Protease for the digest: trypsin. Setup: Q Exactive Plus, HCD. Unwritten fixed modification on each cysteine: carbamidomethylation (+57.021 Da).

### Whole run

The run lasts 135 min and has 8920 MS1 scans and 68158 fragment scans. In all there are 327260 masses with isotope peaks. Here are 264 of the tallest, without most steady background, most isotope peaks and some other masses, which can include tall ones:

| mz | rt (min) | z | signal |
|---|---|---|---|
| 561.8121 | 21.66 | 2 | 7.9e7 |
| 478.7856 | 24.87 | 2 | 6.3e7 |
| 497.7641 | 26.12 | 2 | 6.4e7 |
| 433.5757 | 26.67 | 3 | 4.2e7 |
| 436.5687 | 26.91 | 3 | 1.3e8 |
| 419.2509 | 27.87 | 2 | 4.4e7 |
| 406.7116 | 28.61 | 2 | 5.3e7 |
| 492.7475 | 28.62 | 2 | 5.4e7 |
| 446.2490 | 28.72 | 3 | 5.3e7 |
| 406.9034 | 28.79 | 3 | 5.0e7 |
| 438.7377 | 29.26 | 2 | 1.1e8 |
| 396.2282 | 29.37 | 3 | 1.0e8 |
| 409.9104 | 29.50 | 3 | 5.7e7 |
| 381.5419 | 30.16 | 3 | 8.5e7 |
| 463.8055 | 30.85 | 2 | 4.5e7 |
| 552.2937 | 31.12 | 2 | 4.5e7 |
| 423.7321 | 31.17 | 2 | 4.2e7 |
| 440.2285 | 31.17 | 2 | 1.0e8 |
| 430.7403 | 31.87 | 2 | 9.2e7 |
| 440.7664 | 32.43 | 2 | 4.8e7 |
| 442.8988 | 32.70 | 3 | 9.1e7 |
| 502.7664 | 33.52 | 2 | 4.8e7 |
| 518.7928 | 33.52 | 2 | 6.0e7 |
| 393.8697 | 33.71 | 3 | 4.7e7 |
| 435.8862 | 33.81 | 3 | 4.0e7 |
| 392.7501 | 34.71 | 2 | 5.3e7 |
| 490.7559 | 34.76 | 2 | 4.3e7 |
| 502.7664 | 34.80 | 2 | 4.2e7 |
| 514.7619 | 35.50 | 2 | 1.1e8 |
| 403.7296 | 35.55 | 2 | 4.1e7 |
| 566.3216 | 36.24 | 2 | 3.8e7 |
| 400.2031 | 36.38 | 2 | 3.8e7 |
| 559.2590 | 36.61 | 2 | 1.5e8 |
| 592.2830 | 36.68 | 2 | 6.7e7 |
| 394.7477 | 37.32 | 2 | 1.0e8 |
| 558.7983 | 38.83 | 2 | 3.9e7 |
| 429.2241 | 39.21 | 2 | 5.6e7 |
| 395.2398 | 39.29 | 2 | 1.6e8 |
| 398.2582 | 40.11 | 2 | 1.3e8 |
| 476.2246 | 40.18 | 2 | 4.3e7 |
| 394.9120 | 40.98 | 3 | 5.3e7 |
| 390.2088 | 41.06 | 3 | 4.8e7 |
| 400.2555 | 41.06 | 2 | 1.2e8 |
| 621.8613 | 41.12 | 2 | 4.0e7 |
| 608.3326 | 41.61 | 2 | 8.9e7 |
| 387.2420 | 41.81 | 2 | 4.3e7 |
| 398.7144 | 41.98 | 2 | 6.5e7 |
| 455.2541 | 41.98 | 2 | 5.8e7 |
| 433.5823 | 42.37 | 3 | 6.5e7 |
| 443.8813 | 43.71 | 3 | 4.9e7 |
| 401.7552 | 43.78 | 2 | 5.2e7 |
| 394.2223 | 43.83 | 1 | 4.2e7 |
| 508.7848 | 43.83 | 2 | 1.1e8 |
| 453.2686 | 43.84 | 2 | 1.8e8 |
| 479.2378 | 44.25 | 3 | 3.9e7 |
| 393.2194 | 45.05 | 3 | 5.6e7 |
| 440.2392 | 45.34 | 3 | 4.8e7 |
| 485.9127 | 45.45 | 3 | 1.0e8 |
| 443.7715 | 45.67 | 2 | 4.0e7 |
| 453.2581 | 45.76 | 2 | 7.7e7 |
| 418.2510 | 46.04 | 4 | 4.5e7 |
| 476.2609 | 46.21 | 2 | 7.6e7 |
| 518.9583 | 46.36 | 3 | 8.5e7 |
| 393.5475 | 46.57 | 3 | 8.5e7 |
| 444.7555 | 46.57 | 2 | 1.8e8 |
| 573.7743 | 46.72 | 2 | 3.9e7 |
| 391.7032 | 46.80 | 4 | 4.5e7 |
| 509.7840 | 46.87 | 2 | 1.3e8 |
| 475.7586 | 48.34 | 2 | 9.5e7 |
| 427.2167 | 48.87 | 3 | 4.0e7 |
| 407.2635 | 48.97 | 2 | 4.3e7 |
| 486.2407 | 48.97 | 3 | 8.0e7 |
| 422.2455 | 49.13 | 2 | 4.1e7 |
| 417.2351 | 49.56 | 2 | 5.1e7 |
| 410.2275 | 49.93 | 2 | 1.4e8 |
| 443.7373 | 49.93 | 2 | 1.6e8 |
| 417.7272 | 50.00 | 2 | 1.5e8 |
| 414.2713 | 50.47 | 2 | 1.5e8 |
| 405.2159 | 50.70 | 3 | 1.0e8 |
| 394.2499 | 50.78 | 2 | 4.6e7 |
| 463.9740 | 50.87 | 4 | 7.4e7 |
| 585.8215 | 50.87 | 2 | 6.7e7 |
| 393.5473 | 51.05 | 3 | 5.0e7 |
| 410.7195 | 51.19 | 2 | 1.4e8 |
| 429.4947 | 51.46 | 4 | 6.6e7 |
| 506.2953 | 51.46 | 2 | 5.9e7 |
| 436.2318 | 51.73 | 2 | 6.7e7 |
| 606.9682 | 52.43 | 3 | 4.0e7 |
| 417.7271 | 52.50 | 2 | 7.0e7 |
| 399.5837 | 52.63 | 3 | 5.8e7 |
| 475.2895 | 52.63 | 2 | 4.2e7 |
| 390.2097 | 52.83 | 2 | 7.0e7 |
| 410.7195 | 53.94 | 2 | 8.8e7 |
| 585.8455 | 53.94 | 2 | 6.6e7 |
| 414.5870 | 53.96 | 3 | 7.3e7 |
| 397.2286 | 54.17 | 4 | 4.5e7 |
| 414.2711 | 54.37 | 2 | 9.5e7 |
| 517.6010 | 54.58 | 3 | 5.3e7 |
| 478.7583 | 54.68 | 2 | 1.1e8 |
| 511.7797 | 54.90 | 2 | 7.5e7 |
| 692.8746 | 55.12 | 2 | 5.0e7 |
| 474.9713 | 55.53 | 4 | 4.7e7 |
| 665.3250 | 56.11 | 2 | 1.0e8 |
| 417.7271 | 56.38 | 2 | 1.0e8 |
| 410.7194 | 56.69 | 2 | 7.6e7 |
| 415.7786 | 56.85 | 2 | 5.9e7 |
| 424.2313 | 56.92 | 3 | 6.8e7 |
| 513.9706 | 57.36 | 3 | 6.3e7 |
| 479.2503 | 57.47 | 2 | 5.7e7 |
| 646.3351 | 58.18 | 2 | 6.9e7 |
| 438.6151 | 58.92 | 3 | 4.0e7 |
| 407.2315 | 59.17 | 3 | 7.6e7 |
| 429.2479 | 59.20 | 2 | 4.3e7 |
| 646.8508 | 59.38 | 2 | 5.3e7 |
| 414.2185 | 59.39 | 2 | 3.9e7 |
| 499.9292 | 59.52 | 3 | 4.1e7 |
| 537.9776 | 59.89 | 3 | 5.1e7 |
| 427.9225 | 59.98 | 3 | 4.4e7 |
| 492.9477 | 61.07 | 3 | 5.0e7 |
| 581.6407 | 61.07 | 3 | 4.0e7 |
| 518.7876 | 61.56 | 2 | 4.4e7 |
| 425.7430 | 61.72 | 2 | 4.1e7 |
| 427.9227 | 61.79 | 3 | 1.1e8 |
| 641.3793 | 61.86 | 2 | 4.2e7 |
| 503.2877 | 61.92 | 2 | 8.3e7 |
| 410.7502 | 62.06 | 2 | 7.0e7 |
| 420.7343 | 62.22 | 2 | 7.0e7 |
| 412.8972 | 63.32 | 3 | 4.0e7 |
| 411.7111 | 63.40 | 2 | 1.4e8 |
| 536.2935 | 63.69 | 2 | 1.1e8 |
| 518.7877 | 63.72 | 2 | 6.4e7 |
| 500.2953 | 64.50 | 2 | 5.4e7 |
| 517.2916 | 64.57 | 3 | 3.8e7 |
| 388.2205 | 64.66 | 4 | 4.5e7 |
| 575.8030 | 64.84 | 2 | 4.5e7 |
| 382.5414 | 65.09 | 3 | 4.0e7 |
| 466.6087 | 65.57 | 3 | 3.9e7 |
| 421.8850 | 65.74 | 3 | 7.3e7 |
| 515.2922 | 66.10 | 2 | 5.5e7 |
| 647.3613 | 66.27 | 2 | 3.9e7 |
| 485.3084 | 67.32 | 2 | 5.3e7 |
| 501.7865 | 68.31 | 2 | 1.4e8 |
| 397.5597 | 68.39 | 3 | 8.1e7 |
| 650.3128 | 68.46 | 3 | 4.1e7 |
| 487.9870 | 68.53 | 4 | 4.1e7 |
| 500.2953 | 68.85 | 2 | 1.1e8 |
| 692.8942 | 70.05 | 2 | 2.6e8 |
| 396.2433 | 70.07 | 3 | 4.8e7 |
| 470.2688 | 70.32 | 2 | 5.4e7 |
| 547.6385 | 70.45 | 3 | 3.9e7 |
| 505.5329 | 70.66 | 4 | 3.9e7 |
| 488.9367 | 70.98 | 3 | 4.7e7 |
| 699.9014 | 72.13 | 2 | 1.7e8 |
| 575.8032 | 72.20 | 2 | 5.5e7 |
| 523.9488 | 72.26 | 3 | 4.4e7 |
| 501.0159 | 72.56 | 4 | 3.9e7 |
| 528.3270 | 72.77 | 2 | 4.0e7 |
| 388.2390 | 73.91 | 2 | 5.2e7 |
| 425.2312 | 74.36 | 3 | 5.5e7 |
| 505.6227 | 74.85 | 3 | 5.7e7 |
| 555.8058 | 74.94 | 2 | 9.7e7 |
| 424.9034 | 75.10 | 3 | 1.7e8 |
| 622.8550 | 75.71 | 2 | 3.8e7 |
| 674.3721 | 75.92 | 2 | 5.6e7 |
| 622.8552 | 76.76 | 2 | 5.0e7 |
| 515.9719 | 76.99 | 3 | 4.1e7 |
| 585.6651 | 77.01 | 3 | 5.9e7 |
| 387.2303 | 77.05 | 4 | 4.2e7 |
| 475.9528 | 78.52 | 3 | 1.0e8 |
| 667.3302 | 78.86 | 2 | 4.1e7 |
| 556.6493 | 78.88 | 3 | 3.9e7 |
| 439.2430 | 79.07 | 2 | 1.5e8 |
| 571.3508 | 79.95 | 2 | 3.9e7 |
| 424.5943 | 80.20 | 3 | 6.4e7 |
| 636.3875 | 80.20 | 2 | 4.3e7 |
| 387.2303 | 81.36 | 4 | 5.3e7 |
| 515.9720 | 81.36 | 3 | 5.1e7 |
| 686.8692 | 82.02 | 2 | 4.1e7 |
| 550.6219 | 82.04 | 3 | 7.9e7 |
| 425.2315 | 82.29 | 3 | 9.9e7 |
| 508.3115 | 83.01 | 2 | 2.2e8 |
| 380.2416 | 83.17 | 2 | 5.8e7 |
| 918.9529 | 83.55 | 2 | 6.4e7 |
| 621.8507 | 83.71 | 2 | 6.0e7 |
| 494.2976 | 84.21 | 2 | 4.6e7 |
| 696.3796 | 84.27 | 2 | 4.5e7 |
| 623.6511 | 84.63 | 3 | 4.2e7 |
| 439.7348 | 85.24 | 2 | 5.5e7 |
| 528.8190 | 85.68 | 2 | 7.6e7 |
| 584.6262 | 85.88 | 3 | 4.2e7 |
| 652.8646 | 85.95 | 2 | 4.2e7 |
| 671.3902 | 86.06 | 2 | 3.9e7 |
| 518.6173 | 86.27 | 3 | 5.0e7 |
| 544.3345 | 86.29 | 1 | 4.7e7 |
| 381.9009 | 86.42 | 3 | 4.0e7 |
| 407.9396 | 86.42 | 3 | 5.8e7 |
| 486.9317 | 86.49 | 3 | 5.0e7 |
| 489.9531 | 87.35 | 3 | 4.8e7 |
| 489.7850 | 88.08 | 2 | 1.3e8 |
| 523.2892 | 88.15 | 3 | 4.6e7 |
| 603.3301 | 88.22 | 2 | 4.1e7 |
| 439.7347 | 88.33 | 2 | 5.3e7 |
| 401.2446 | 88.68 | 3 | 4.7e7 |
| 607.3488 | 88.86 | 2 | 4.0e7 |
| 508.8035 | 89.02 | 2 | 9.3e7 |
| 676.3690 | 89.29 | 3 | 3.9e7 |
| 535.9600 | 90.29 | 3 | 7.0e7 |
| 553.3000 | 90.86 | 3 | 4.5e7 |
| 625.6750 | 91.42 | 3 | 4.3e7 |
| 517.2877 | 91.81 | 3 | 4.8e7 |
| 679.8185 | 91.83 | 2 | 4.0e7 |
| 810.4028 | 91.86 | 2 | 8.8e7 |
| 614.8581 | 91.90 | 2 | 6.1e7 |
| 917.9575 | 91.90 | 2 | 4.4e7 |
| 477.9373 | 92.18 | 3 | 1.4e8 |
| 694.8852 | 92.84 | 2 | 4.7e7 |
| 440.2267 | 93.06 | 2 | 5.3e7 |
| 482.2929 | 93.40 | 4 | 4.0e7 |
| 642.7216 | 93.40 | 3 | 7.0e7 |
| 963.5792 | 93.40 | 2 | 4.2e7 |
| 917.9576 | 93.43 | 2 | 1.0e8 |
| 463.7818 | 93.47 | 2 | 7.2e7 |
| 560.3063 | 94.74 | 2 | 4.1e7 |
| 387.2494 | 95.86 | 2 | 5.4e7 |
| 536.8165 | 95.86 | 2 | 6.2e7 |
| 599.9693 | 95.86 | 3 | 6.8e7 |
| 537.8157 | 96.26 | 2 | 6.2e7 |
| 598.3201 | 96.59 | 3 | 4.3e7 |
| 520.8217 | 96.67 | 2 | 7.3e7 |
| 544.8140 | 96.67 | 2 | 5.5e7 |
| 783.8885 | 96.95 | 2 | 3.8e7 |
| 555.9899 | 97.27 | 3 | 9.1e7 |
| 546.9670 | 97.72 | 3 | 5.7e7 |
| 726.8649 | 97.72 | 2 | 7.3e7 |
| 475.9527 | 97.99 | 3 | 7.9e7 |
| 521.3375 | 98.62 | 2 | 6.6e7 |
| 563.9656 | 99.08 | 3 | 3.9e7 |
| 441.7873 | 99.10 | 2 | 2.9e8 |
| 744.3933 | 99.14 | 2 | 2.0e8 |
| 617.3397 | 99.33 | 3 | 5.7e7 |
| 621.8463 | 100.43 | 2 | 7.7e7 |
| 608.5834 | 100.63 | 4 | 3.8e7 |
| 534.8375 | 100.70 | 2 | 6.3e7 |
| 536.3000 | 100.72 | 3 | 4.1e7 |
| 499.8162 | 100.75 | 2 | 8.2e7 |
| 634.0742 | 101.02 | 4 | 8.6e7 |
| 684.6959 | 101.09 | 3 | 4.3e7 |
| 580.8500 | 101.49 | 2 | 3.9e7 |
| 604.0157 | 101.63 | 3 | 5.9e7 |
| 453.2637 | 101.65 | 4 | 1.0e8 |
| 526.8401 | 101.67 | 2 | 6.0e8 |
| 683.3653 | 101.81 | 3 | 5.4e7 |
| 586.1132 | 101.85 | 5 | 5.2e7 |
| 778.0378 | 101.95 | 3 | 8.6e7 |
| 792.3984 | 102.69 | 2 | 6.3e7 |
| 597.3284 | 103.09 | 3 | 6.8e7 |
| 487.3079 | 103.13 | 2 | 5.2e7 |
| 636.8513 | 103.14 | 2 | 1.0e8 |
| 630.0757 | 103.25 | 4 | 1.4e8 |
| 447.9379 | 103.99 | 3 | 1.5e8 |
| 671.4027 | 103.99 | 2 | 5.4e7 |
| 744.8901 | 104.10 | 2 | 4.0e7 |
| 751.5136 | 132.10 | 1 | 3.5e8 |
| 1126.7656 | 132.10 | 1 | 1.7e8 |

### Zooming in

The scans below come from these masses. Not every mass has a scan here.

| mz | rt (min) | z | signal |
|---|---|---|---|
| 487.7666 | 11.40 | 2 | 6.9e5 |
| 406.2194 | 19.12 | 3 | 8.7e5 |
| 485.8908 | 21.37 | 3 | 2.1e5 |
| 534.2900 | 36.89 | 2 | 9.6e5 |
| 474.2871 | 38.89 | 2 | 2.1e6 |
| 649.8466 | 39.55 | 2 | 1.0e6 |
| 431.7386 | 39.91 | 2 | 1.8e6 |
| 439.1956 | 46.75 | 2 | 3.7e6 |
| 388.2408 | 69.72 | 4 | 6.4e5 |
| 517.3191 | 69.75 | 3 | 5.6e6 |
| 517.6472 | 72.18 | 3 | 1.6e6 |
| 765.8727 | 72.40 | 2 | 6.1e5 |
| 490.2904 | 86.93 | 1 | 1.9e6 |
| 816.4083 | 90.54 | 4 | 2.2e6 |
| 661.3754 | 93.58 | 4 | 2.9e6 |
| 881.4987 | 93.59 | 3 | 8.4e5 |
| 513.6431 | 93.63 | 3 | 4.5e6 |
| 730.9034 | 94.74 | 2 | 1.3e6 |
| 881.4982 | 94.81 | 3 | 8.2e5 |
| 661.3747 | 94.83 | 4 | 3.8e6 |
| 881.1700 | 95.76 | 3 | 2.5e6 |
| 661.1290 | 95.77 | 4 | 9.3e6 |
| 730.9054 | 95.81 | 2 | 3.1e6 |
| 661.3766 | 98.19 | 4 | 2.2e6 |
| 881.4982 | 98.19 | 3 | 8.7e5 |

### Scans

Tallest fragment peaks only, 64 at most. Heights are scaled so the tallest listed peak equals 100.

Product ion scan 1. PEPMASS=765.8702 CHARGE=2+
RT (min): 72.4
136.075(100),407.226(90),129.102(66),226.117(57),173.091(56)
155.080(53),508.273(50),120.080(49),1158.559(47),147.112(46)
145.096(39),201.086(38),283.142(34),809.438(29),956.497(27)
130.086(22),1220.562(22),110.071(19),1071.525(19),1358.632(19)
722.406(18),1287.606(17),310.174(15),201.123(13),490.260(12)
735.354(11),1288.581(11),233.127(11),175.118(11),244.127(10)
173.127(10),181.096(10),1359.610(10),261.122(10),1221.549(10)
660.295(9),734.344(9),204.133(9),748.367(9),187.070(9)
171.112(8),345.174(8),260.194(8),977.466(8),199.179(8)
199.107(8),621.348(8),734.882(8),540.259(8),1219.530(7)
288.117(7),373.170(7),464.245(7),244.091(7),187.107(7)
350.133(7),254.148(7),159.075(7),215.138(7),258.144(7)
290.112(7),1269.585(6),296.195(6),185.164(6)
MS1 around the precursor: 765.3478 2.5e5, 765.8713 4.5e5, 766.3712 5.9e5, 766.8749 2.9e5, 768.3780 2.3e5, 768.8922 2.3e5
Matched peaks: 120.080 [imm F] | 129.102 [y1-H2O] | 130.086 [y1-NH3] | 136.075 [imm Y] | 145.096 [a2] | 147.112 [y1] | 155.080 [b2-H2O] | 171.112 [TP-CO internal] | 173.091 [b2] | 181.096 [TP-H2O internal] | 199.107 [TP internal] | 201.086 [AE internal] | 215.138 [TI internal] | 226.117 [b3-H2O] | 233.127 [PY-CO internal] | 244.127 [b3] | 261.122 [PY internal] | 288.117 [AES internal] | 310.174 [y2] | 345.174 [a4] | 350.133 [SDF internal] | 373.170 [b4] | 407.226 [y3] | 490.260 [y4-H2O] | 508.273 [y4] | 722.406 [y6] | 809.438 [y7] | 956.497 [y8] | 1071.525 [y9] | 1158.559 [y10] | 1221.549 [b12] | 1269.585 [y11-H2O] | 1287.606 [y11] | 1358.632 [y12]
Putative peptide: ATAESDFSTITPYK, 0.99

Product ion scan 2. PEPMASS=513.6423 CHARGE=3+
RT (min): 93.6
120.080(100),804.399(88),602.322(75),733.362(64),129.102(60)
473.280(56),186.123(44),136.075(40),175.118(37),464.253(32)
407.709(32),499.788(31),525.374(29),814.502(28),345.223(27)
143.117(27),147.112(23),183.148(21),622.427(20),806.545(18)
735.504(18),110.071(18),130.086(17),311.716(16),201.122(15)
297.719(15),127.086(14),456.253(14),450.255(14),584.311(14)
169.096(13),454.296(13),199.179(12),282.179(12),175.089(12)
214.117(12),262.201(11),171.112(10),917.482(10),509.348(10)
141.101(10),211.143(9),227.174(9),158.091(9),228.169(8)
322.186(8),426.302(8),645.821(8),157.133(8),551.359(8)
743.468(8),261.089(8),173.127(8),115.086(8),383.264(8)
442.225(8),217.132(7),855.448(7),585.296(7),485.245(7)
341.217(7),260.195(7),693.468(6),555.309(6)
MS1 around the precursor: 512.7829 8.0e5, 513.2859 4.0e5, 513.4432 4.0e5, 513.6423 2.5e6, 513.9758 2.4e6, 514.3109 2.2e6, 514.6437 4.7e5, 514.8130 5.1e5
Matched peaks: 158.091 [y1-NH3] | 175.118 [y1] | 211.143 [b2-NH3] | 228.169 [b2] | 282.179 [IAP internal] | 311.716 [b6²⁺] | 345.223 [y3] | 426.302 [KLIA internal] | 456.253 [y4-NH3] | 473.280 [y4] | 525.374 [b5] | 584.311 [y5-H2O] | 585.296 [y5-NH3] | 602.322 [y5] | 622.427 [b6] | 733.362 [y6] | 735.504 [b7] | 804.399 [y7] | 806.545 [b8] | 917.482 [y8]
Putative peptide: VKLIAPIAMEQGLR, 0.99

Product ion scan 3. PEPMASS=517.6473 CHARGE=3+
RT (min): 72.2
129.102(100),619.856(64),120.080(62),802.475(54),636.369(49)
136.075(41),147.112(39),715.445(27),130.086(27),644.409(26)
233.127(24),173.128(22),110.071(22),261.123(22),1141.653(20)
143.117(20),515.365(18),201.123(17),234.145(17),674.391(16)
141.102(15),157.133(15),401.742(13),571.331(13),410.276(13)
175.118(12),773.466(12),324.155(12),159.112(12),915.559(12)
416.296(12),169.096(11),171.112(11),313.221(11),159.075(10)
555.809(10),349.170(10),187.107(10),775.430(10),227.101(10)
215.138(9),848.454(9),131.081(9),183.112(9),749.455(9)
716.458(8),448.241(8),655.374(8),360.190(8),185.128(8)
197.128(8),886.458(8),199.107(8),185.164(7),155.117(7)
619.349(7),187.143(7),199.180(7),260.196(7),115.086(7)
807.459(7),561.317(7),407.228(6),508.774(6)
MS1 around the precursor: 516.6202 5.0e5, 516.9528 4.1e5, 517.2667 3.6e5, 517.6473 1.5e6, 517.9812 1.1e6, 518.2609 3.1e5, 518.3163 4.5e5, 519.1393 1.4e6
Matched peaks: 129.102 [y1-H2O] | 130.086 [y1-NH3] | 147.112 [y1] | 197.128 [b4-NH3²⁺] | 313.221 [b3] | 324.155 [PPQ(deam) internal] | 401.742 [y7²⁺] | 410.276 [b4] | 416.296 [y3] | 515.365 [y4] | 571.331 [y10²⁺] | 619.349 [b6-NH3] | 619.856 [y11²⁺] | 636.369 [b6] | 644.409 [y5] | 655.374 [y12²⁺] | 715.445 [y6] | 749.455 [b7] | 802.475 [y7] | 915.559 [y8] | 1141.653 [y10]
Putative peptide: KLAPPQ(deam)ISAEVLRK, 0.95

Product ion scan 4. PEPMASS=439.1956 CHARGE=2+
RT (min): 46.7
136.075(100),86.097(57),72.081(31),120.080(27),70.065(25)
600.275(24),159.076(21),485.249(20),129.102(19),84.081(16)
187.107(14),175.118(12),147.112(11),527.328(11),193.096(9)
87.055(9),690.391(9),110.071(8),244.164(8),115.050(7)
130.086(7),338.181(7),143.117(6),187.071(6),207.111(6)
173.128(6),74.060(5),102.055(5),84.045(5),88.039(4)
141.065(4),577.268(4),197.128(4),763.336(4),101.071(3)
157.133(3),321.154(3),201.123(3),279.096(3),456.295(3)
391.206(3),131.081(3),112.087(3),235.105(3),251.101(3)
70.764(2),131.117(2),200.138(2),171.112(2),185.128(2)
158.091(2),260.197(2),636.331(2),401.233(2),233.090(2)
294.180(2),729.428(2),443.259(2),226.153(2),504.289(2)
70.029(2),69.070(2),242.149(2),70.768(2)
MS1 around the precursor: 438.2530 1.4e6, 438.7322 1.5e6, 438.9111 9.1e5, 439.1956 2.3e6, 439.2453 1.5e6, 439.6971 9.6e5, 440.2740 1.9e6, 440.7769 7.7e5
Matched peaks: 87.055 [a2] | 88.039 [imm D] | 112.087 [imm R-NH3] | 115.050 [b2] | 120.080 [imm F] | 136.075 [imm Y] | 158.091 [y1-NH3] | 175.118 [y1] | 321.154 [y2-NH3] | 338.181 [y2] | 485.249 [y3] | 600.275 [y4] | 763.336 [y5]
Putative peptide: GGYDFYR, 0.80

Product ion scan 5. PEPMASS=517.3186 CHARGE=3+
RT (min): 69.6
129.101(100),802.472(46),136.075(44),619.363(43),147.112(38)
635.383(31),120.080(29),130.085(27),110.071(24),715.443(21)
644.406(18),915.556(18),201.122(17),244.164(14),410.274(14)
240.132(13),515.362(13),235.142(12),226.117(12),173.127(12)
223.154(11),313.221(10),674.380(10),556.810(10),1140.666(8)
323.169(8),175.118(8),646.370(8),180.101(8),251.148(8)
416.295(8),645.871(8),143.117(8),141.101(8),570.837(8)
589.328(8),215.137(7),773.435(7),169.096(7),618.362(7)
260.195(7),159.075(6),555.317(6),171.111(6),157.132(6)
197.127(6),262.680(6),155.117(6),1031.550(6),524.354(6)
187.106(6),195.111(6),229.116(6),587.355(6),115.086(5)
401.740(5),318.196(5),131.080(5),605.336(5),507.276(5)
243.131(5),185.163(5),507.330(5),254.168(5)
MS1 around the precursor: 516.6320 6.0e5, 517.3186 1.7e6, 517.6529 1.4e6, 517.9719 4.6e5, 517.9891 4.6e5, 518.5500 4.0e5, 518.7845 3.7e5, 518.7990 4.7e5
Compared with scan 3, the neutral mass is about 0.99 Da lighter. Recurring here: that scan's y1, y3, y4, y5, y6, y7, y7²⁺ and y8. Shifted by that mass, divided by the ion's charge: scan 3's b6 to 635.383, y10 to 1140.666, y10²⁺ to 570.837, y11²⁺ to 619.363.
Matched peaks: 129.101 [y1-H2O] | 130.085 [y1-NH3] | 131.080 [SA-CO internal] | 141.101 [AP-CO internal] | 147.112 [y1] | 159.075 [SA internal] | 169.096 [AP internal] | 173.127 [IS-CO internal] | 195.111 [PP internal] | 197.127 [b4-NH3²⁺] | 201.122 [IS internal] | 226.117 [PQ internal] | 229.116 [EV internal] | 254.168 [b5²⁺] | 313.221 [b3] | 318.196 [b6²⁺] | 323.169 [PPQ internal] | 401.740 [y7²⁺] | 410.274 [b4] | 416.295 [y3] | 507.330 [b5] | 515.362 [y4] | 570.837 [y10²⁺] | 618.362 [b6-NH3] | 619.363 [y11²⁺] | 635.383 [b6] | 644.406 [y5] | 645.871 [y12-H2O²⁺] | 646.370 [y12-NH3²⁺] | 715.443 [y6] | 802.472 [y7] | 915.556 [y8] | 1140.666 [y10]
Putative peptide: KLAPPQISAEVLRK, 0.98

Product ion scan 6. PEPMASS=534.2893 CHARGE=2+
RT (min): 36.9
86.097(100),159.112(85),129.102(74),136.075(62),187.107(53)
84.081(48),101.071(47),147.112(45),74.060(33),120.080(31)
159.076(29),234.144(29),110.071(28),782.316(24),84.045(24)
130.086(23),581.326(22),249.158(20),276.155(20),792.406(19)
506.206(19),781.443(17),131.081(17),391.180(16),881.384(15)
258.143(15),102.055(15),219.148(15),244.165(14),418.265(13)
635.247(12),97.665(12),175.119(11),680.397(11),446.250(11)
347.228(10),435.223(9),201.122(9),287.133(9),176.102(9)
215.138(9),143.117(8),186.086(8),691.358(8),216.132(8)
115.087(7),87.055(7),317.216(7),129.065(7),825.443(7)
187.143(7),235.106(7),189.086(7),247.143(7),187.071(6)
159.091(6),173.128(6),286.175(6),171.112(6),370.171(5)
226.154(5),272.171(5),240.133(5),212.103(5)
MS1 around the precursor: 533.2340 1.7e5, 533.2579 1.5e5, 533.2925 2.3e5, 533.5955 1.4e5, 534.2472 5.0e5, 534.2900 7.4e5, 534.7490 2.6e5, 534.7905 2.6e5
Matched peaks: 74.060 [a1] | 84.045 [imm Q-NH3] | 84.081 [imm K-NH3] | 86.097 [imm L/I] | 101.071 [imm Q] | 129.102 [y1-H2O] | 130.086 [y1-NH3] | 131.081 [a2] | 136.075 [imm Y] | 147.112 [y1] | 159.076 [b2] | 216.132 [y2-H2O] | 234.144 [y2] | 287.133 [b3] | 347.228 [y3] | 370.171 [b4-H2O] | 418.265 [y4] | 435.223 [TVYA internal] | 446.250 [y8-H2O²⁺] | 581.326 [y5] | 680.397 [y6] | 781.443 [y7]
Putative peptide: TGQTVYAISK, 0.99

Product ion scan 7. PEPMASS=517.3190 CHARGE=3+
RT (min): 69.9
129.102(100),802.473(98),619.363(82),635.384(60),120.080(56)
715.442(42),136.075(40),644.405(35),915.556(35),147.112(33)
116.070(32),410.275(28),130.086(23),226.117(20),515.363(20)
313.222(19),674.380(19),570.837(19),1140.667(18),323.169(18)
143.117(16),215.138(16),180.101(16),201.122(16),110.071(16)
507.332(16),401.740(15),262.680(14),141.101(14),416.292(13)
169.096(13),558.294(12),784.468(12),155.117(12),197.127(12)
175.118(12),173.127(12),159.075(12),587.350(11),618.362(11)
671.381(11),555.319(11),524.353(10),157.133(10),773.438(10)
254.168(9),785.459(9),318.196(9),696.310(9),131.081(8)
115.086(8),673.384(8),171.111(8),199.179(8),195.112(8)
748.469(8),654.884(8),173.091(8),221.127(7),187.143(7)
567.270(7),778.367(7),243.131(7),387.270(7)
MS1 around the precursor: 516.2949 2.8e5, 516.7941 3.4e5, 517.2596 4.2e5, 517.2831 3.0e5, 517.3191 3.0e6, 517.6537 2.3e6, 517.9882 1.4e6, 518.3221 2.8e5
Same precursor as scan 5 and at about the same time. Shared peaks include scan 5's y5, y6, y7, y7²⁺, y8, y10, y10²⁺ and y11²⁺.
Matched peaks: 129.102 [y1-H2O] | 130.086 [y1-NH3] | 131.081 [SA-CO internal] | 141.101 [AP-CO internal] | 147.112 [y1] | 159.075 [SA internal] | 169.096 [AP internal] | 173.127 [IS-CO internal] | 195.112 [PP internal] | 197.127 [b4-NH3²⁺] | 201.122 [IS internal] | 226.117 [PQ internal] | 254.168 [b5²⁺] | 313.222 [b3] | 318.196 [b6²⁺] | 323.169 [PPQ internal] | 401.740 [y7²⁺] | 410.275 [b4] | 416.292 [y3] | 515.363 [y4] | 570.837 [y10²⁺] | 618.362 [b6-NH3] | 619.363 [y11²⁺] | 635.384 [b6] | 644.405 [y5] | 654.884 [y12²⁺] | 715.442 [y6] | 748.469 [b7] | 784.468 [y7-H2O] | 802.473 [y7] | 915.556 [y8] | 1140.667 [y10]
Putative peptide: KLAPPQISAEVLRK, 0.99

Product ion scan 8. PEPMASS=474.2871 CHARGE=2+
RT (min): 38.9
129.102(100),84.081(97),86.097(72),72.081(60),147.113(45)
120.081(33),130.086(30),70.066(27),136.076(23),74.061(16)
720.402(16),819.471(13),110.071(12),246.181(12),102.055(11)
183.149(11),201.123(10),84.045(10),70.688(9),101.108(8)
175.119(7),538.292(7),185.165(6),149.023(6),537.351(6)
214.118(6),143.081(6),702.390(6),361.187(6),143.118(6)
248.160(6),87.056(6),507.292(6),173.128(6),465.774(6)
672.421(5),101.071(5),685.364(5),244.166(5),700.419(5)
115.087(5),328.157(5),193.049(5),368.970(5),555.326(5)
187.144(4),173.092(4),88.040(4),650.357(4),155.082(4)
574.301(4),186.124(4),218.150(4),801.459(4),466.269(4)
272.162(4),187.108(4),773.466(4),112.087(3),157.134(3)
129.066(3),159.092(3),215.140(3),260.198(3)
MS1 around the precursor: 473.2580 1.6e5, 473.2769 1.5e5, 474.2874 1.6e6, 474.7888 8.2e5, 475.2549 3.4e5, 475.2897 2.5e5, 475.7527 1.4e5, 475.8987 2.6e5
Matched peaks: 72.081 [imm V] | 84.081 [imm K-NH3] | 87.056 [imm N] | 101.108 [a1] | 120.081 [imm F] | 129.102 [y1-H2O] | 130.086 [y1-NH3] | 147.113 [y1] | 246.181 [y2] | 361.187 [VNF internal] | 465.774 [p-NH3²⁺] | 507.292 [y4] | 538.292 [b5-NH3] | 555.326 [b5] | 685.364 [b6-NH3] | 702.390 [b6] | 720.402 [y6] | 773.466 [a7] | 801.459 [b7] | 819.471 [y7]
Putative peptide: KVNVNFVK, 0.99

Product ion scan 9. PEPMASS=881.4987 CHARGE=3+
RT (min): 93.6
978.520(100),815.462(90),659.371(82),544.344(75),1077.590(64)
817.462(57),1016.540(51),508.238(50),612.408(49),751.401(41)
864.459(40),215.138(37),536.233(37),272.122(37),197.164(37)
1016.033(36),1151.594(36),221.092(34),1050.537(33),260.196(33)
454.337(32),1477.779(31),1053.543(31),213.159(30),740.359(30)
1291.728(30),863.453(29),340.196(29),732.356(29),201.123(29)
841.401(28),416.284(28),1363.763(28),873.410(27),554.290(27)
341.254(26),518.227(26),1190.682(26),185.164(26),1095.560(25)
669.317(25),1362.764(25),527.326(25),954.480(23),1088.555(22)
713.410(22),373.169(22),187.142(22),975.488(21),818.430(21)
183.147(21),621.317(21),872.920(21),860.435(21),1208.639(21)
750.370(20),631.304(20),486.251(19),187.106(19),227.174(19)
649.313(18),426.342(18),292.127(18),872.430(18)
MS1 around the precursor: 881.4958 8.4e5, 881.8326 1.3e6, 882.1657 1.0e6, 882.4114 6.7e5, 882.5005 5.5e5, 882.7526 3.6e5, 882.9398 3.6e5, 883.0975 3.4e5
Matched peaks: 260.196 [y2] | 272.122 [GVN(deam) internal] | 340.196 [PGGK internal] | 341.254 [b3] | 416.284 [y4] | 426.342 [a4] | 454.337 [b4] | 527.326 [y5-NH3] | 544.344 [y5] | 554.290 [PGGKDV internal] | 612.408 [b6] | 659.371 [y6] | 815.462 [y8] | 978.520 [y9] | 1016.033 [y20²⁺] | 1016.540 [y20²⁺ 13C] | 1077.590 [y10] | 1190.682 [y11] | 1291.728 [y12] | 1362.764 [y13] | 1363.763 [y13 13C] | 1477.779 [y14]
Putative peptide: KVIISAPGGKDVDATIVYGVN(deam)QGVLK, 0.98

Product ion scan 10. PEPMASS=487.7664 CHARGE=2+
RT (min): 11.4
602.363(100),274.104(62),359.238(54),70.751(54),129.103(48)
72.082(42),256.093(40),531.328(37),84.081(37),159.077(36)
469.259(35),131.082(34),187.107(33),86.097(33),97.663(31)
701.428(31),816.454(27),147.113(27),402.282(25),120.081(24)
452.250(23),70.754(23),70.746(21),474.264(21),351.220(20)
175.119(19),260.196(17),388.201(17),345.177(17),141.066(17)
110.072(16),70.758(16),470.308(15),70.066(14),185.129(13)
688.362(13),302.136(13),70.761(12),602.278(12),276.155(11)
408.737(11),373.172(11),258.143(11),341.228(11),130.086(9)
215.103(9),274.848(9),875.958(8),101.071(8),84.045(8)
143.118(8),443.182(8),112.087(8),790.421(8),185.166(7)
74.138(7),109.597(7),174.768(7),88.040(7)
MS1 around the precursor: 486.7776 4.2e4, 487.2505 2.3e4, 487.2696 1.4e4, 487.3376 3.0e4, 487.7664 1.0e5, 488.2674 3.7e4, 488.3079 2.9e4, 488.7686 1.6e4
Matched peaks: 72.082 [imm V] | 84.045 [imm E-H2O] | 84.081 [imm K-NH3] | 88.040 [imm D] | 112.087 [imm R-NH3] | 129.103 [y1-H2O] | 130.086 [y1-NH3] | 131.082 [a2] | 141.066 [b2-H2O] | 147.113 [y1] | 159.077 [b2] | 187.107 [DV-CO internal] | 215.103 [DV internal] | 256.093 [b3-H2O] | 274.104 [b3] | 302.136 [SDV internal] | 345.177 [a4] | 351.220 [y6²⁺] | 373.172 [b4] | 402.282 [y3] | 408.737 [y7²⁺] | 452.250 [y8²⁺] | 531.328 [y4] | 602.363 [y5] | 701.428 [y6] | 816.454 [y7]
Putative peptide: ASDVAEVRK, 0.98

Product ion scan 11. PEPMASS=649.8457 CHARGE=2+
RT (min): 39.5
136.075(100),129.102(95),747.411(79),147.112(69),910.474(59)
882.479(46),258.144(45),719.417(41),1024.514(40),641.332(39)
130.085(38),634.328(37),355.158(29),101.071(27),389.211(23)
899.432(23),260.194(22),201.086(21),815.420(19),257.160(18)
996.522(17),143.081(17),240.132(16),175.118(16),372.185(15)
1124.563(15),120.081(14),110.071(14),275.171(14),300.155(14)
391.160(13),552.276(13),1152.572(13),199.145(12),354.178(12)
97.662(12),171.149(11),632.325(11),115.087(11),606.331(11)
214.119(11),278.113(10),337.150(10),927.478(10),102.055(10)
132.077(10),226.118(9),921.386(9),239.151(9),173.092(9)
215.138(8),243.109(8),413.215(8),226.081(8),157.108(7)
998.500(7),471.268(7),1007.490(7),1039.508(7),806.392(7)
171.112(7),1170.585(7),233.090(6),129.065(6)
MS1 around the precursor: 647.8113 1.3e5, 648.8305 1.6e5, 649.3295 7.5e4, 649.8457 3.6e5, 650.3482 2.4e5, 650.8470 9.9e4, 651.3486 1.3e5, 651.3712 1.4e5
Matched peaks: 101.071 [imm Q] | 129.065 [GA internal] | 129.102 [y1-H2O] | 130.085 [y1-NH3] | 136.075 [imm Y] | 147.112 [y1] | 171.112 [AV internal] | 243.109 [NQ internal] | 257.160 [y2-H2O] | 258.144 [y2-NH3] | 275.171 [y2] | 278.113 [YN internal] | 372.185 [y3-NH3] | 389.211 [y3] | 471.268 [b5] | 552.276 [y4] | 606.331 [a6] | 634.328 [b6] | 641.332 [p-NH3²⁺] | 719.417 [a7] | 747.411 [b7] | 882.479 [a8] | 910.474 [b8] | 996.522 [a9] | 1007.490 [b9-NH3] | 1024.514 [b9] | 1124.563 [y10-H2O] | 1152.572 [b10]
Putative peptide: RGAVSYLYNQK, 0.98

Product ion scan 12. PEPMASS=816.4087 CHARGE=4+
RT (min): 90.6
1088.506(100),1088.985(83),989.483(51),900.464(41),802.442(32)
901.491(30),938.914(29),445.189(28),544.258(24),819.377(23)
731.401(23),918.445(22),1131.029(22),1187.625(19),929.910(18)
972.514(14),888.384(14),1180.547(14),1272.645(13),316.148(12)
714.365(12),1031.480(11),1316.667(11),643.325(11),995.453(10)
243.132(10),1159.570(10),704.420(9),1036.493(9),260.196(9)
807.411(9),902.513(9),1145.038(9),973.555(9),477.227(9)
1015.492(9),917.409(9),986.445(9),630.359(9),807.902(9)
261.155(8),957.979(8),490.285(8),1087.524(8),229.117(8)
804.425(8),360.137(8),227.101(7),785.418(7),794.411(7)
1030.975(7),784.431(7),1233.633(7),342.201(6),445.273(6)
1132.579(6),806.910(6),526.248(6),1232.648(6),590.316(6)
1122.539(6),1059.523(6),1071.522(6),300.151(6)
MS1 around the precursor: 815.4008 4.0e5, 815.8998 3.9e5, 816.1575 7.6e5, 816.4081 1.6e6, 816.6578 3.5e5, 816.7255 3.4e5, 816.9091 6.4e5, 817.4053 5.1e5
Matched peaks: 260.196 [y2] | 300.151 [IAD internal] | 360.137 [ETE internal] | 445.189 [DDTI internal] | 445.273 [y4] | 630.359 [y6] | 714.365 [y7-NH3] | 731.401 [y7] | 784.431 [y8-H2O] | 785.418 [y8-NH3] | 802.442 [y8] | 888.384 [b17²⁺] | 929.910 [b18-H2O²⁺] | 938.914 [b18²⁺] | 986.445 [b19-H2O²⁺] | 995.453 [b19²⁺] | 1030.975 [b20²⁺] | 1031.480 [b20²⁺ 13C] | 1088.506 [b21²⁺] | 1145.038 [b22²⁺] | 1180.547 [b23²⁺]
Putative peptide: AGYTAVVSHRSGETEDDTIADIAVATNAGQIK with an M+2 precursor, 0.90

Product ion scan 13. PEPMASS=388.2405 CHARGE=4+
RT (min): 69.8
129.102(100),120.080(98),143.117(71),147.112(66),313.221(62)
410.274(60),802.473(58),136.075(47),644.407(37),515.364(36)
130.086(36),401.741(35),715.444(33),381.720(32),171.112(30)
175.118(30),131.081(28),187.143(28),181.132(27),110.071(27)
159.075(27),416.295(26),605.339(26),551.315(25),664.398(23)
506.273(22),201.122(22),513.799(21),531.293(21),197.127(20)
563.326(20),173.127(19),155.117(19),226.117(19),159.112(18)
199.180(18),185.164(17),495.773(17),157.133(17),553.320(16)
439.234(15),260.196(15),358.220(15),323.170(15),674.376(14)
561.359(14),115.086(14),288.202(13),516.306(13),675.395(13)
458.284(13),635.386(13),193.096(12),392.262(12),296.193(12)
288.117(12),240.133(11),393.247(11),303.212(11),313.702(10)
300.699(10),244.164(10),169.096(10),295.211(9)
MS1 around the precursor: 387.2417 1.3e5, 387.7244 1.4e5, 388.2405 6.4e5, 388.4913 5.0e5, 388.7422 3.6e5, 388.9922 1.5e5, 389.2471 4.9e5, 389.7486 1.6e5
The same neutral mass as scan 5, in a different charge state and at about the same time. Recurring here: scan 5's b6, y1, y3, y4, y5, y6, y7 and y7²⁺.
Matched peaks: 129.102 [y1-H2O] | 130.086 [y1-NH3] | 147.112 [y1] | 197.127 [b4-NH3²⁺] | 288.117 [SAE internal] | 295.211 [b3-H2O] | 296.193 [b3-NH3] | 303.212 [y2] | 313.221 [b3] | 313.702 [y5-H2O²⁺] | 323.170 [PPQ internal] | 358.220 [y6²⁺] | 392.262 [b4-H2O] | 393.247 [b4-NH3] | 401.741 [y7²⁺] | 410.274 [b4] | 416.295 [y3] | 458.284 [y8²⁺] | 513.799 [y9-NH3²⁺] | 515.364 [y4] | 635.386 [b6] | 644.407 [y5] | 715.444 [y6] | 802.473 [y7]
Putative peptide: KLAPPQISAEVLRK, 0.99

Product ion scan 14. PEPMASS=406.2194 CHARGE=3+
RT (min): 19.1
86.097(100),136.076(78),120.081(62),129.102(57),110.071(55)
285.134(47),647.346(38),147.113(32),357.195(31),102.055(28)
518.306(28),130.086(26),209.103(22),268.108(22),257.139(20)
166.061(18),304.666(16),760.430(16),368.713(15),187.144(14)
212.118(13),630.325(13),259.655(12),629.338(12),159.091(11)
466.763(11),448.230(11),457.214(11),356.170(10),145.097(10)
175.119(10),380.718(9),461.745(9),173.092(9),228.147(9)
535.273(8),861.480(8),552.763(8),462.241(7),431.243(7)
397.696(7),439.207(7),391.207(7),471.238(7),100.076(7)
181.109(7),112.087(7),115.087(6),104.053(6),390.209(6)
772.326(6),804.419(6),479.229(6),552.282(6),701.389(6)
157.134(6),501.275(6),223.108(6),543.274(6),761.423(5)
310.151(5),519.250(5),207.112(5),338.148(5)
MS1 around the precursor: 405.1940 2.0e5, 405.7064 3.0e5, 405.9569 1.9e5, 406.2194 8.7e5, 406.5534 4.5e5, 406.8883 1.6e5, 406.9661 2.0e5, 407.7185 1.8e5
Matched peaks: 86.097 [imm L/I] | 102.055 [imm E] | 110.071 [imm H] | 112.087 [imm R-NH3] | 120.081 [imm F] | 129.102 [y1-H2O] | 130.086 [y1-NH3] | 145.097 [AT-CO internal] | 147.113 [y1] | 173.092 [AT internal] | 181.109 [HA-CO internal] | 209.103 [HA internal] | 257.139 [a2] | 259.655 [y4²⁺] | 285.134 [b2] | 310.151 [HAT internal] | 356.170 [b3] | 357.195 [y9³⁺] | 380.718 [y6²⁺] | 431.243 [y7²⁺] | 439.207 [b4-H2O] | 457.214 [b4] | 466.763 [y8²⁺] | 501.275 [y4-NH3] | 518.306 [y4] | 629.338 [y5-H2O] | 630.325 [y5-NH3] | 647.346 [y5] | 760.430 [y6] | 861.480 [y7]
Putative peptide: FHATIENRTK, 0.99

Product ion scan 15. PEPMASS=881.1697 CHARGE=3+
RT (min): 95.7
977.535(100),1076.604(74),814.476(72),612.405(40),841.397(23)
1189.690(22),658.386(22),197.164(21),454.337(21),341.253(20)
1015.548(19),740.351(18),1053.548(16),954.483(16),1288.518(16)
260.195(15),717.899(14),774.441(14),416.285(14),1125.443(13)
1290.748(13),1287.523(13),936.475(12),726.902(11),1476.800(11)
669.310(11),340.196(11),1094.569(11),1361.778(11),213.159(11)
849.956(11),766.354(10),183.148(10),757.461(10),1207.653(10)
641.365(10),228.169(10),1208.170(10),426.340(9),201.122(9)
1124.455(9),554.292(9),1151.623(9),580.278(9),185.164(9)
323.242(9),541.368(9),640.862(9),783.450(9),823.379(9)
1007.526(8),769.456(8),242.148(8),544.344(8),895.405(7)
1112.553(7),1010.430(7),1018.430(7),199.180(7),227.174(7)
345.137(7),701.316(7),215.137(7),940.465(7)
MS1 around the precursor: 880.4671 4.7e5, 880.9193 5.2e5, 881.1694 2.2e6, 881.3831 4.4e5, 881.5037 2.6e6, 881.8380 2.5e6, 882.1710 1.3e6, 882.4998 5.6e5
Compared with scan 9, the neutral mass is about 0.99 Da lighter. Recurring here: scan 9's b3, b4, b6, y2, y4 and y5. Shifted by that mass: that scan's y6 to 658.386, y8 to 814.476, y9 to 977.535, y10 to 1076.604, y11 to 1189.690.
Matched peaks: 185.164 [VI-CO internal] | 199.180 [II-CO internal] | 201.122 [IS internal] | 213.159 [VI internal] | 215.137 [TI internal] | 227.174 [II internal] | 228.169 [b2] | 260.195 [y2] | 323.242 [b3-H2O] | 340.196 [PGGK internal] | 341.253 [b3] | 416.285 [y4] | 426.340 [a4] | 454.337 [b4] | 541.368 [b5] | 544.344 [y5] | 554.292 [PGGKDV internal] | 612.405 [b6] | 640.862 [b13²⁺] | 641.365 [y6-NH3] | 658.386 [y6] | 717.899 [b15-H2O²⁺] | 726.902 [b15²⁺] | 757.461 [y7] | 774.441 [b16-H2O²⁺] | 783.450 [b16²⁺] | 814.476 [y8] | 977.535 [y9] | 1015.548 [y20²⁺] | 1076.604 [y10] | 1094.569 [y22²⁺] | 1189.690 [y11] | 1207.653 [y24²⁺] | 1290.748 [y12] | 1361.778 [y13] | 1476.800 [y14]
Putative peptide: KVIISAPGGKDVDATIVYGVNQGVLK, 0.99

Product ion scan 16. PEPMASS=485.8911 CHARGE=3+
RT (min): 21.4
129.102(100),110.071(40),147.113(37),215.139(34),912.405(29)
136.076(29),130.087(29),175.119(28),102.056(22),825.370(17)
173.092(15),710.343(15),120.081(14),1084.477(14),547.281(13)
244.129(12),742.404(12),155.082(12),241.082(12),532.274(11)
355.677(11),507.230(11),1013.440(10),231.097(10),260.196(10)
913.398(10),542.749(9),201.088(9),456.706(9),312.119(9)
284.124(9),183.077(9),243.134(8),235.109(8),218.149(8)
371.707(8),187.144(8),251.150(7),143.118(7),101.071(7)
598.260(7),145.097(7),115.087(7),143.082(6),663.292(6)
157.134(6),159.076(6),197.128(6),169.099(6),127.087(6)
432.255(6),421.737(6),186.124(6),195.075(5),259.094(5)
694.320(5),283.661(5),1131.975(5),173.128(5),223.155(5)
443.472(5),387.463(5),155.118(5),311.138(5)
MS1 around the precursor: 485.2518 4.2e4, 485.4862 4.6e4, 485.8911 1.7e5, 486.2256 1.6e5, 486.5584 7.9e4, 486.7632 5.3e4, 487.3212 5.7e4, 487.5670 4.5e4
Matched peaks: 102.056 [imm E] | 129.102 [y1-H2O] | 130.087 [y1-NH3] | 136.076 [imm Y] | 147.113 [y1] | 215.139 [a2] | 243.134 [b2] | 355.677 [y5²⁺] | 432.255 [y3] | 456.706 [y7²⁺] | 507.230 [y8²⁺] | 542.749 [y9²⁺] | 547.281 [y4] | 598.260 [y10-H2O²⁺] | 710.343 [y5] | 825.370 [y6] | 912.405 [y7] | 1013.440 [y8] | 1084.477 [y9]
Putative peptide: IEEATSDYDREK, 0.99

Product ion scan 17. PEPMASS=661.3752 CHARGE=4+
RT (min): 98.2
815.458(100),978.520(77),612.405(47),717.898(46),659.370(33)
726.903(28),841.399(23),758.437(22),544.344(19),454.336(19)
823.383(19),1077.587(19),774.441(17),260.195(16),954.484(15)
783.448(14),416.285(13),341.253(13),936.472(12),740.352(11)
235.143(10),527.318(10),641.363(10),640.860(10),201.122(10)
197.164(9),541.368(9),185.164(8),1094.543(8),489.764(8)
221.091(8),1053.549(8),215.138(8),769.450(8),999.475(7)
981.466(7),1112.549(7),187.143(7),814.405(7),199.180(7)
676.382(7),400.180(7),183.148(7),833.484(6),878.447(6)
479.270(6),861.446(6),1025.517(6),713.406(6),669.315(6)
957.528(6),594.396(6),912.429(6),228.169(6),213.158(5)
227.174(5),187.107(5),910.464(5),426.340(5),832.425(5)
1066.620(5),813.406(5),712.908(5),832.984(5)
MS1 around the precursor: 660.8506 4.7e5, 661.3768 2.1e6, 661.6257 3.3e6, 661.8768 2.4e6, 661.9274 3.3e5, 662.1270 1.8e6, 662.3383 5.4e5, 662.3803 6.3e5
Same neutral mass as scan 9, at another charge, but 5 min later. Shared peaks include scan 9's b6, y2, y4, y5, y6, y8, y9 and y10.
Matched peaks: 185.164 [VI-CO internal] | 187.143 [TI-CO internal] | 199.180 [II-CO internal] | 201.122 [IS internal] | 213.158 [VI internal] | 215.138 [TI internal] | 221.091 [YG internal] | 227.174 [II internal] | 228.169 [b2] | 260.195 [y2] | 341.253 [b3] | 400.180 [GVN(deam)Q internal] | 416.285 [y4] | 426.340 [a4] | 454.336 [b4] | 489.764 [y9²⁺] | 527.318 [y5-NH3] | 541.368 [b5] | 544.344 [y5] | 594.396 [b6-H2O] | 612.405 [b6] | 640.860 [b13²⁺] | 641.363 [b13²⁺ 13C] | 659.370 [y6] | 676.382 [b14²⁺] | 717.898 [b15-H2O²⁺] | 726.903 [b15²⁺] | 758.437 [y7] | 774.441 [b16-H2O²⁺] | 783.448 [b16²⁺] | 815.458 [y8] | 832.984 [b17²⁺] | 833.484 [b17²⁺ 13C] | 978.520 [y9] | 1066.620 [b11] | 1077.587 [y10]
Putative peptide: KVIISAPGGKDVDATIVYGVN(deam)QGVLK, 0.98

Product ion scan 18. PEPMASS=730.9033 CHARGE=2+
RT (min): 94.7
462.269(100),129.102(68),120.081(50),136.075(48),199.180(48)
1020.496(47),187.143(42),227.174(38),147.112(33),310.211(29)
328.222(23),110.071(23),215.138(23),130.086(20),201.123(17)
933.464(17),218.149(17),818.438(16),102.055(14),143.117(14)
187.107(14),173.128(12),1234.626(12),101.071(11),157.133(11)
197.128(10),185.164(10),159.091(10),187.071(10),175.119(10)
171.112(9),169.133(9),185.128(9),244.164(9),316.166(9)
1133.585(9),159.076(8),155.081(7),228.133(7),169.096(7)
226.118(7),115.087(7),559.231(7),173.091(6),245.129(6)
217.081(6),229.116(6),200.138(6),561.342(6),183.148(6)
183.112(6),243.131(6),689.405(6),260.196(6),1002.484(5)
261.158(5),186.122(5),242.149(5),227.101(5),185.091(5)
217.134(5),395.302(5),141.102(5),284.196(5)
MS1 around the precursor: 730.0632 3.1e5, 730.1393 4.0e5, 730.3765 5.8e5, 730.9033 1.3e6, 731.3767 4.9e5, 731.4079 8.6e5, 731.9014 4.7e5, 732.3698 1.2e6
Matched peaks: 101.071 [imm Q] | 102.055 [imm E] | 120.081 [imm F] | 129.102 [y1-H2O] | 130.086 [y1-NH3] | 147.112 [y1] | 169.133 [VP-CO internal] | 187.143 [LT-CO internal] | 197.128 [VP internal] | 199.180 [a2] | 200.138 [y2-H2O] | 201.123 [y2-NH3] | 215.138 [LT internal] | 217.134 [PF-CO internal] | 218.149 [y2] | 227.174 [b2] | 228.133 [QV internal] | 245.129 [PF internal] | 310.211 [b3-H2O] | 316.166 [PFA internal] | 328.222 [b3] | 462.269 [y4] | 561.342 [y5] | 818.438 [y7] | 933.464 [y8] | 1002.484 [y9-H2O] | 1020.496 [y9] | 1133.585 [y10] | 1234.626 [y11]
Putative peptide: ILTISDEQVPFAK, 0.99

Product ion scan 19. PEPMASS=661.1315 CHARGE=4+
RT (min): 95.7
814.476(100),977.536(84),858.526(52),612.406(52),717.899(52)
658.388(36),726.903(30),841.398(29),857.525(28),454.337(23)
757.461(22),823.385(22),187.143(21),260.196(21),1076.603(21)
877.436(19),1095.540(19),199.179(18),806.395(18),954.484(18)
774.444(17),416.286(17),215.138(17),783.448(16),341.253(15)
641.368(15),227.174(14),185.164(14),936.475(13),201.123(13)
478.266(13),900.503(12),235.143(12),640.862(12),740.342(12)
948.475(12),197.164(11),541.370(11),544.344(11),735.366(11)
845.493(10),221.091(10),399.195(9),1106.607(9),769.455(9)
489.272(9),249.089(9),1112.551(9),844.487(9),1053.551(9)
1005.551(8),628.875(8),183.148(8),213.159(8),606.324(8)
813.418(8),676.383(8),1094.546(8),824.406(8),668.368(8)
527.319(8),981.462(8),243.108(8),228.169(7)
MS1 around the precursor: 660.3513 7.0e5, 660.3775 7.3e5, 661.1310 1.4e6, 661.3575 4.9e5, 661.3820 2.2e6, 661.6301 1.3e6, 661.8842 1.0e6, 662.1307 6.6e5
The same neutral mass as scan 15, in a different charge state and at about the same time. Recurring here: that scan's y2, y4, y5, y6, y7, y8, y9 and y10.
Matched peaks: 185.164 [VI-CO internal] | 187.143 [TI-CO internal] | 199.179 [II-CO internal] | 201.123 [IS internal] | 213.159 [VI internal] | 215.138 [TI internal] | 221.091 [YG internal] | 227.174 [II internal] | 228.169 [b2] | 243.108 [NQ internal] | 260.196 [y2] | 341.253 [b3] | 399.195 [GVNQ internal] | 416.286 [y4] | 454.337 [b4] | 489.272 [y9²⁺] | 527.319 [y5-NH3] | 541.370 [b5] | 544.344 [y5] | 612.406 [b6] | 640.862 [b13²⁺] | 641.368 [b13²⁺ 13C] | 658.388 [y6] | 676.383 [b14²⁺] | 717.899 [b15-H2O²⁺] | 726.903 [b15²⁺] | 757.461 [y7] | 774.444 [b16-H2O²⁺] | 783.448 [b16²⁺] | 814.476 [y8] | 977.536 [y9] | 1076.603 [y10]
Putative peptide: KVIISAPGGKDVDATIVYGVNQGVLK, 0.99

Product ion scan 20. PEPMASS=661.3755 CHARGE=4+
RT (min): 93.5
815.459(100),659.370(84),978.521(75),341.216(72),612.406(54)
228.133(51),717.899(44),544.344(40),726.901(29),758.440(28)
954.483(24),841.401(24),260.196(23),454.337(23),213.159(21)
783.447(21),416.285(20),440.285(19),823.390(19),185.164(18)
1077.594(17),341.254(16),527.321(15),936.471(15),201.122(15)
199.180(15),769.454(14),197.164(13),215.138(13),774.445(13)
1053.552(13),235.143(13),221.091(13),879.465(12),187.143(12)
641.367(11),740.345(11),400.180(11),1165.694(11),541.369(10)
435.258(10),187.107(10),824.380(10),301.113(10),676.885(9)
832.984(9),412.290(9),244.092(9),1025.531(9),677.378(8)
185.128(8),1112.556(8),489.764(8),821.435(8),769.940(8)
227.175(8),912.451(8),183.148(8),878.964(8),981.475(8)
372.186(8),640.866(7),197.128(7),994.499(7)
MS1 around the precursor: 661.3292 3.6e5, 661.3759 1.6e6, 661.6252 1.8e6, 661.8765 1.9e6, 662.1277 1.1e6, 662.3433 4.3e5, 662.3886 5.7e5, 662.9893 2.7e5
The same precursor as scan 17, but 5 min earlier. The peaks in common include that scan's y4, y5, y6, y7, y8, y9, y9²⁺ and y10.
Matched peaks: 185.164 [VI-CO internal] | 187.143 [TI-CO internal] | 197.128 [TI-H2O internal] | 199.180 [II-CO internal] | 201.122 [IS internal] | 213.159 [VI internal] | 215.138 [TI internal] | 221.091 [YG internal] | 227.175 [II internal] | 244.092 [N(deam)Q internal] | 260.196 [y2] | 301.113 [N(deam)QG internal] | 341.254 [b3] | 400.180 [GVN(deam)Q internal] | 416.285 [y4] | 454.337 [b4] | 489.764 [y9²⁺] | 527.321 [y5-NH3] | 541.369 [b5] | 544.344 [y5] | 612.406 [b6] | 640.866 [b13²⁺] | 641.367 [b13²⁺ 13C] | 659.370 [y6] | 717.899 [b15-H2O²⁺] | 726.901 [b15²⁺] | 758.440 [y7] | 774.445 [b16-H2O²⁺] | 783.447 [b16²⁺] | 815.459 [y8] | 832.984 [b17²⁺] | 978.521 [y9] | 1077.594 [y10] | 1165.694 [b12]
Putative peptide: KVIISAPGGKDVDATIVYGVN(deam)QGVLK, 0.98

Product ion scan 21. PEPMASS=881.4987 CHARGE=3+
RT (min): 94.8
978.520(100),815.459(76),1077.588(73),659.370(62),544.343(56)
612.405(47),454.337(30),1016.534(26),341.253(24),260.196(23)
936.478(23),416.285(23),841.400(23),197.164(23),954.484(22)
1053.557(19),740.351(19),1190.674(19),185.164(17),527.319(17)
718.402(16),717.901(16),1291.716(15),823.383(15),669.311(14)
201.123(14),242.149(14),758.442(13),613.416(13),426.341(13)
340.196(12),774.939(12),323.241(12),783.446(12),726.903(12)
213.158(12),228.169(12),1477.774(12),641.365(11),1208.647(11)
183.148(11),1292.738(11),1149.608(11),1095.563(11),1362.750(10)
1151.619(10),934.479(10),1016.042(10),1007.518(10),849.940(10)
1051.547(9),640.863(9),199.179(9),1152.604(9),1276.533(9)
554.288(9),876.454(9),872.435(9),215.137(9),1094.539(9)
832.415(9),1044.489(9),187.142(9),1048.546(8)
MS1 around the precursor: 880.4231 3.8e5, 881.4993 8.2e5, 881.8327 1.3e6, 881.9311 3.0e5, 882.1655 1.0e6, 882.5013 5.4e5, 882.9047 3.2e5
The same precursor as scan 9. Shared peaks include that scan's y8, y9, y10, y11, y12, y13, y14 and y20²⁺.
Matched peaks: 185.164 [VI-CO internal] | 187.142 [TI-CO internal] | 201.123 [IS internal] | 213.158 [VI internal] | 215.137 [TI internal] | 228.169 [b2] | 260.196 [y2] | 323.241 [b3-H2O] | 340.196 [PGGK internal] | 341.253 [b3] | 416.285 [y4] | 426.341 [a4] | 454.337 [b4] | 527.319 [y5-NH3] | 544.343 [y5] | 554.288 [PGGKDV internal] | 612.405 [b6] | 640.863 [b13²⁺] | 641.365 [b13²⁺ 13C] | 659.370 [y6] | 717.901 [b15-H2O²⁺] | 718.402 [b15-H2O²⁺ 13C] | 726.903 [b15²⁺] | 758.442 [y7] | 774.939 [b16-NH3²⁺] | 783.446 [b16²⁺] | 815.459 [y8] | 978.520 [y9] | 1007.518 [y20-NH3²⁺] | 1016.042 [y20²⁺] | 1051.547 [y21²⁺] | 1077.588 [y10] | 1151.619 [y23²⁺] | 1190.674 [y11] | 1291.716 [y12] | 1362.750 [y13] | 1477.774 [y14]
Putative peptide: KVIISAPGGKDVDATIVYGVN(deam)QGVLK, 0.98

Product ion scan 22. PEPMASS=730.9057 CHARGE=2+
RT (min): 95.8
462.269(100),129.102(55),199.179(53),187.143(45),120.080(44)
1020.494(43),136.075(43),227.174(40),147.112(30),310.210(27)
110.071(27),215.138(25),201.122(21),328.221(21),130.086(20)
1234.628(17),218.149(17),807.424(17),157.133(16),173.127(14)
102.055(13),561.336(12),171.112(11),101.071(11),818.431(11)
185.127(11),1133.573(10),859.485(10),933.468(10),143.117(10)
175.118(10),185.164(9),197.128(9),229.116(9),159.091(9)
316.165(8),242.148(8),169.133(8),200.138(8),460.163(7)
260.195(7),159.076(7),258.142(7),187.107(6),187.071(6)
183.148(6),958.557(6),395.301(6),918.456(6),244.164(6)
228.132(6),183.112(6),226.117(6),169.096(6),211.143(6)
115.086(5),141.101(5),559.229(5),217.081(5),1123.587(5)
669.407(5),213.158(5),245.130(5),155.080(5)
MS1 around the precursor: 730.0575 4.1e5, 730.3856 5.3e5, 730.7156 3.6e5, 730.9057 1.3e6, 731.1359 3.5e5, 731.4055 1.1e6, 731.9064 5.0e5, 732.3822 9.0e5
Same precursor as scan 18. Shared peaks include scan 18's y2, y4, y5, y7, y8, y9, y10 and y11.
Matched peaks: 101.071 [imm Q] | 102.055 [imm E] | 120.080 [imm F] | 129.102 [y1-H2O] | 130.086 [y1-NH3] | 147.112 [y1] | 169.133 [VP-CO internal] | 187.143 [LT-CO internal] | 197.128 [VP internal] | 199.179 [a2] | 200.138 [y2-H2O] | 201.122 [y2-NH3] | 215.138 [LT internal] | 218.149 [y2] | 227.174 [b2] | 228.132 [QV internal] | 310.210 [b3-H2O] | 316.165 [PFA internal] | 328.221 [b3] | 460.163 [SDEQ internal] | 462.269 [y4] | 561.336 [y5] | 818.431 [y7] | 933.468 [y8] | 1020.494 [y9] | 1133.573 [y10] | 1234.628 [y11]
Putative peptide: ILTISDEQVPFAK, 0.99

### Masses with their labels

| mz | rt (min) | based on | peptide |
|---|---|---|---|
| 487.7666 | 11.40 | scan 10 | ASDVAEVRK |
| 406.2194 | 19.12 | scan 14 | FHATIENRTK |
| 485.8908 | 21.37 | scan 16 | IEEATSDYDREK |
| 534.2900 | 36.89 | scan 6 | TGQTVYAISK |
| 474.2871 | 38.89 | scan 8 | KVNVNFVK |
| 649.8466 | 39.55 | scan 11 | RGAVSYLYNQK |
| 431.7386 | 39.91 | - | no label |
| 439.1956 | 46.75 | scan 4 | GGYDFYR (uncertain) |
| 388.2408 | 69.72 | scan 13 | KLAPPQISAEVLRK |
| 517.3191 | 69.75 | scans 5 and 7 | KLAPPQISAEVLRK |
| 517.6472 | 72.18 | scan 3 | KLAPPQ(deam)ISAEVLRK |
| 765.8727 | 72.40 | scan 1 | ATAESDFSTITPYK |
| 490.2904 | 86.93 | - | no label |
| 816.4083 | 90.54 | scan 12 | AGYTAVVSHRSGETEDDTIADIAVATNAGQIK with an M+2 precursor |
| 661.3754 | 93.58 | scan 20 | KVIISAPGGKDVDATIVYGVN(deam)QGVLK |
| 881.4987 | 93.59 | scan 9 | KVIISAPGGKDVDATIVYGVN(deam)QGVLK |
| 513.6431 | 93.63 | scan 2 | VKLIAPIAMEQGLR |
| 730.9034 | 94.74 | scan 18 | ILTISDEQVPFAK |
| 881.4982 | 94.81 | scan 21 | KVIISAPGGKDVDATIVYGVN(deam)QGVLK |
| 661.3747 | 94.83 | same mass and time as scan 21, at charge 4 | KVIISAPGGKDVDATIVYGVN(deam)QGVLK |
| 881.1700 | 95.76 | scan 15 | KVIISAPGGKDVDATIVYGVNQGVLK |
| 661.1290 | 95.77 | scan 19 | KVIISAPGGKDVDATIVYGVNQGVLK |
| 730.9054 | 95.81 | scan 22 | ILTISDEQVPFAK |
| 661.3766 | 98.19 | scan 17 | KVIISAPGGKDVDATIVYGVN(deam)QGVLK |
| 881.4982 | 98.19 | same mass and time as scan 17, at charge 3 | KVIISAPGGKDVDATIVYGVN(deam)QGVLK |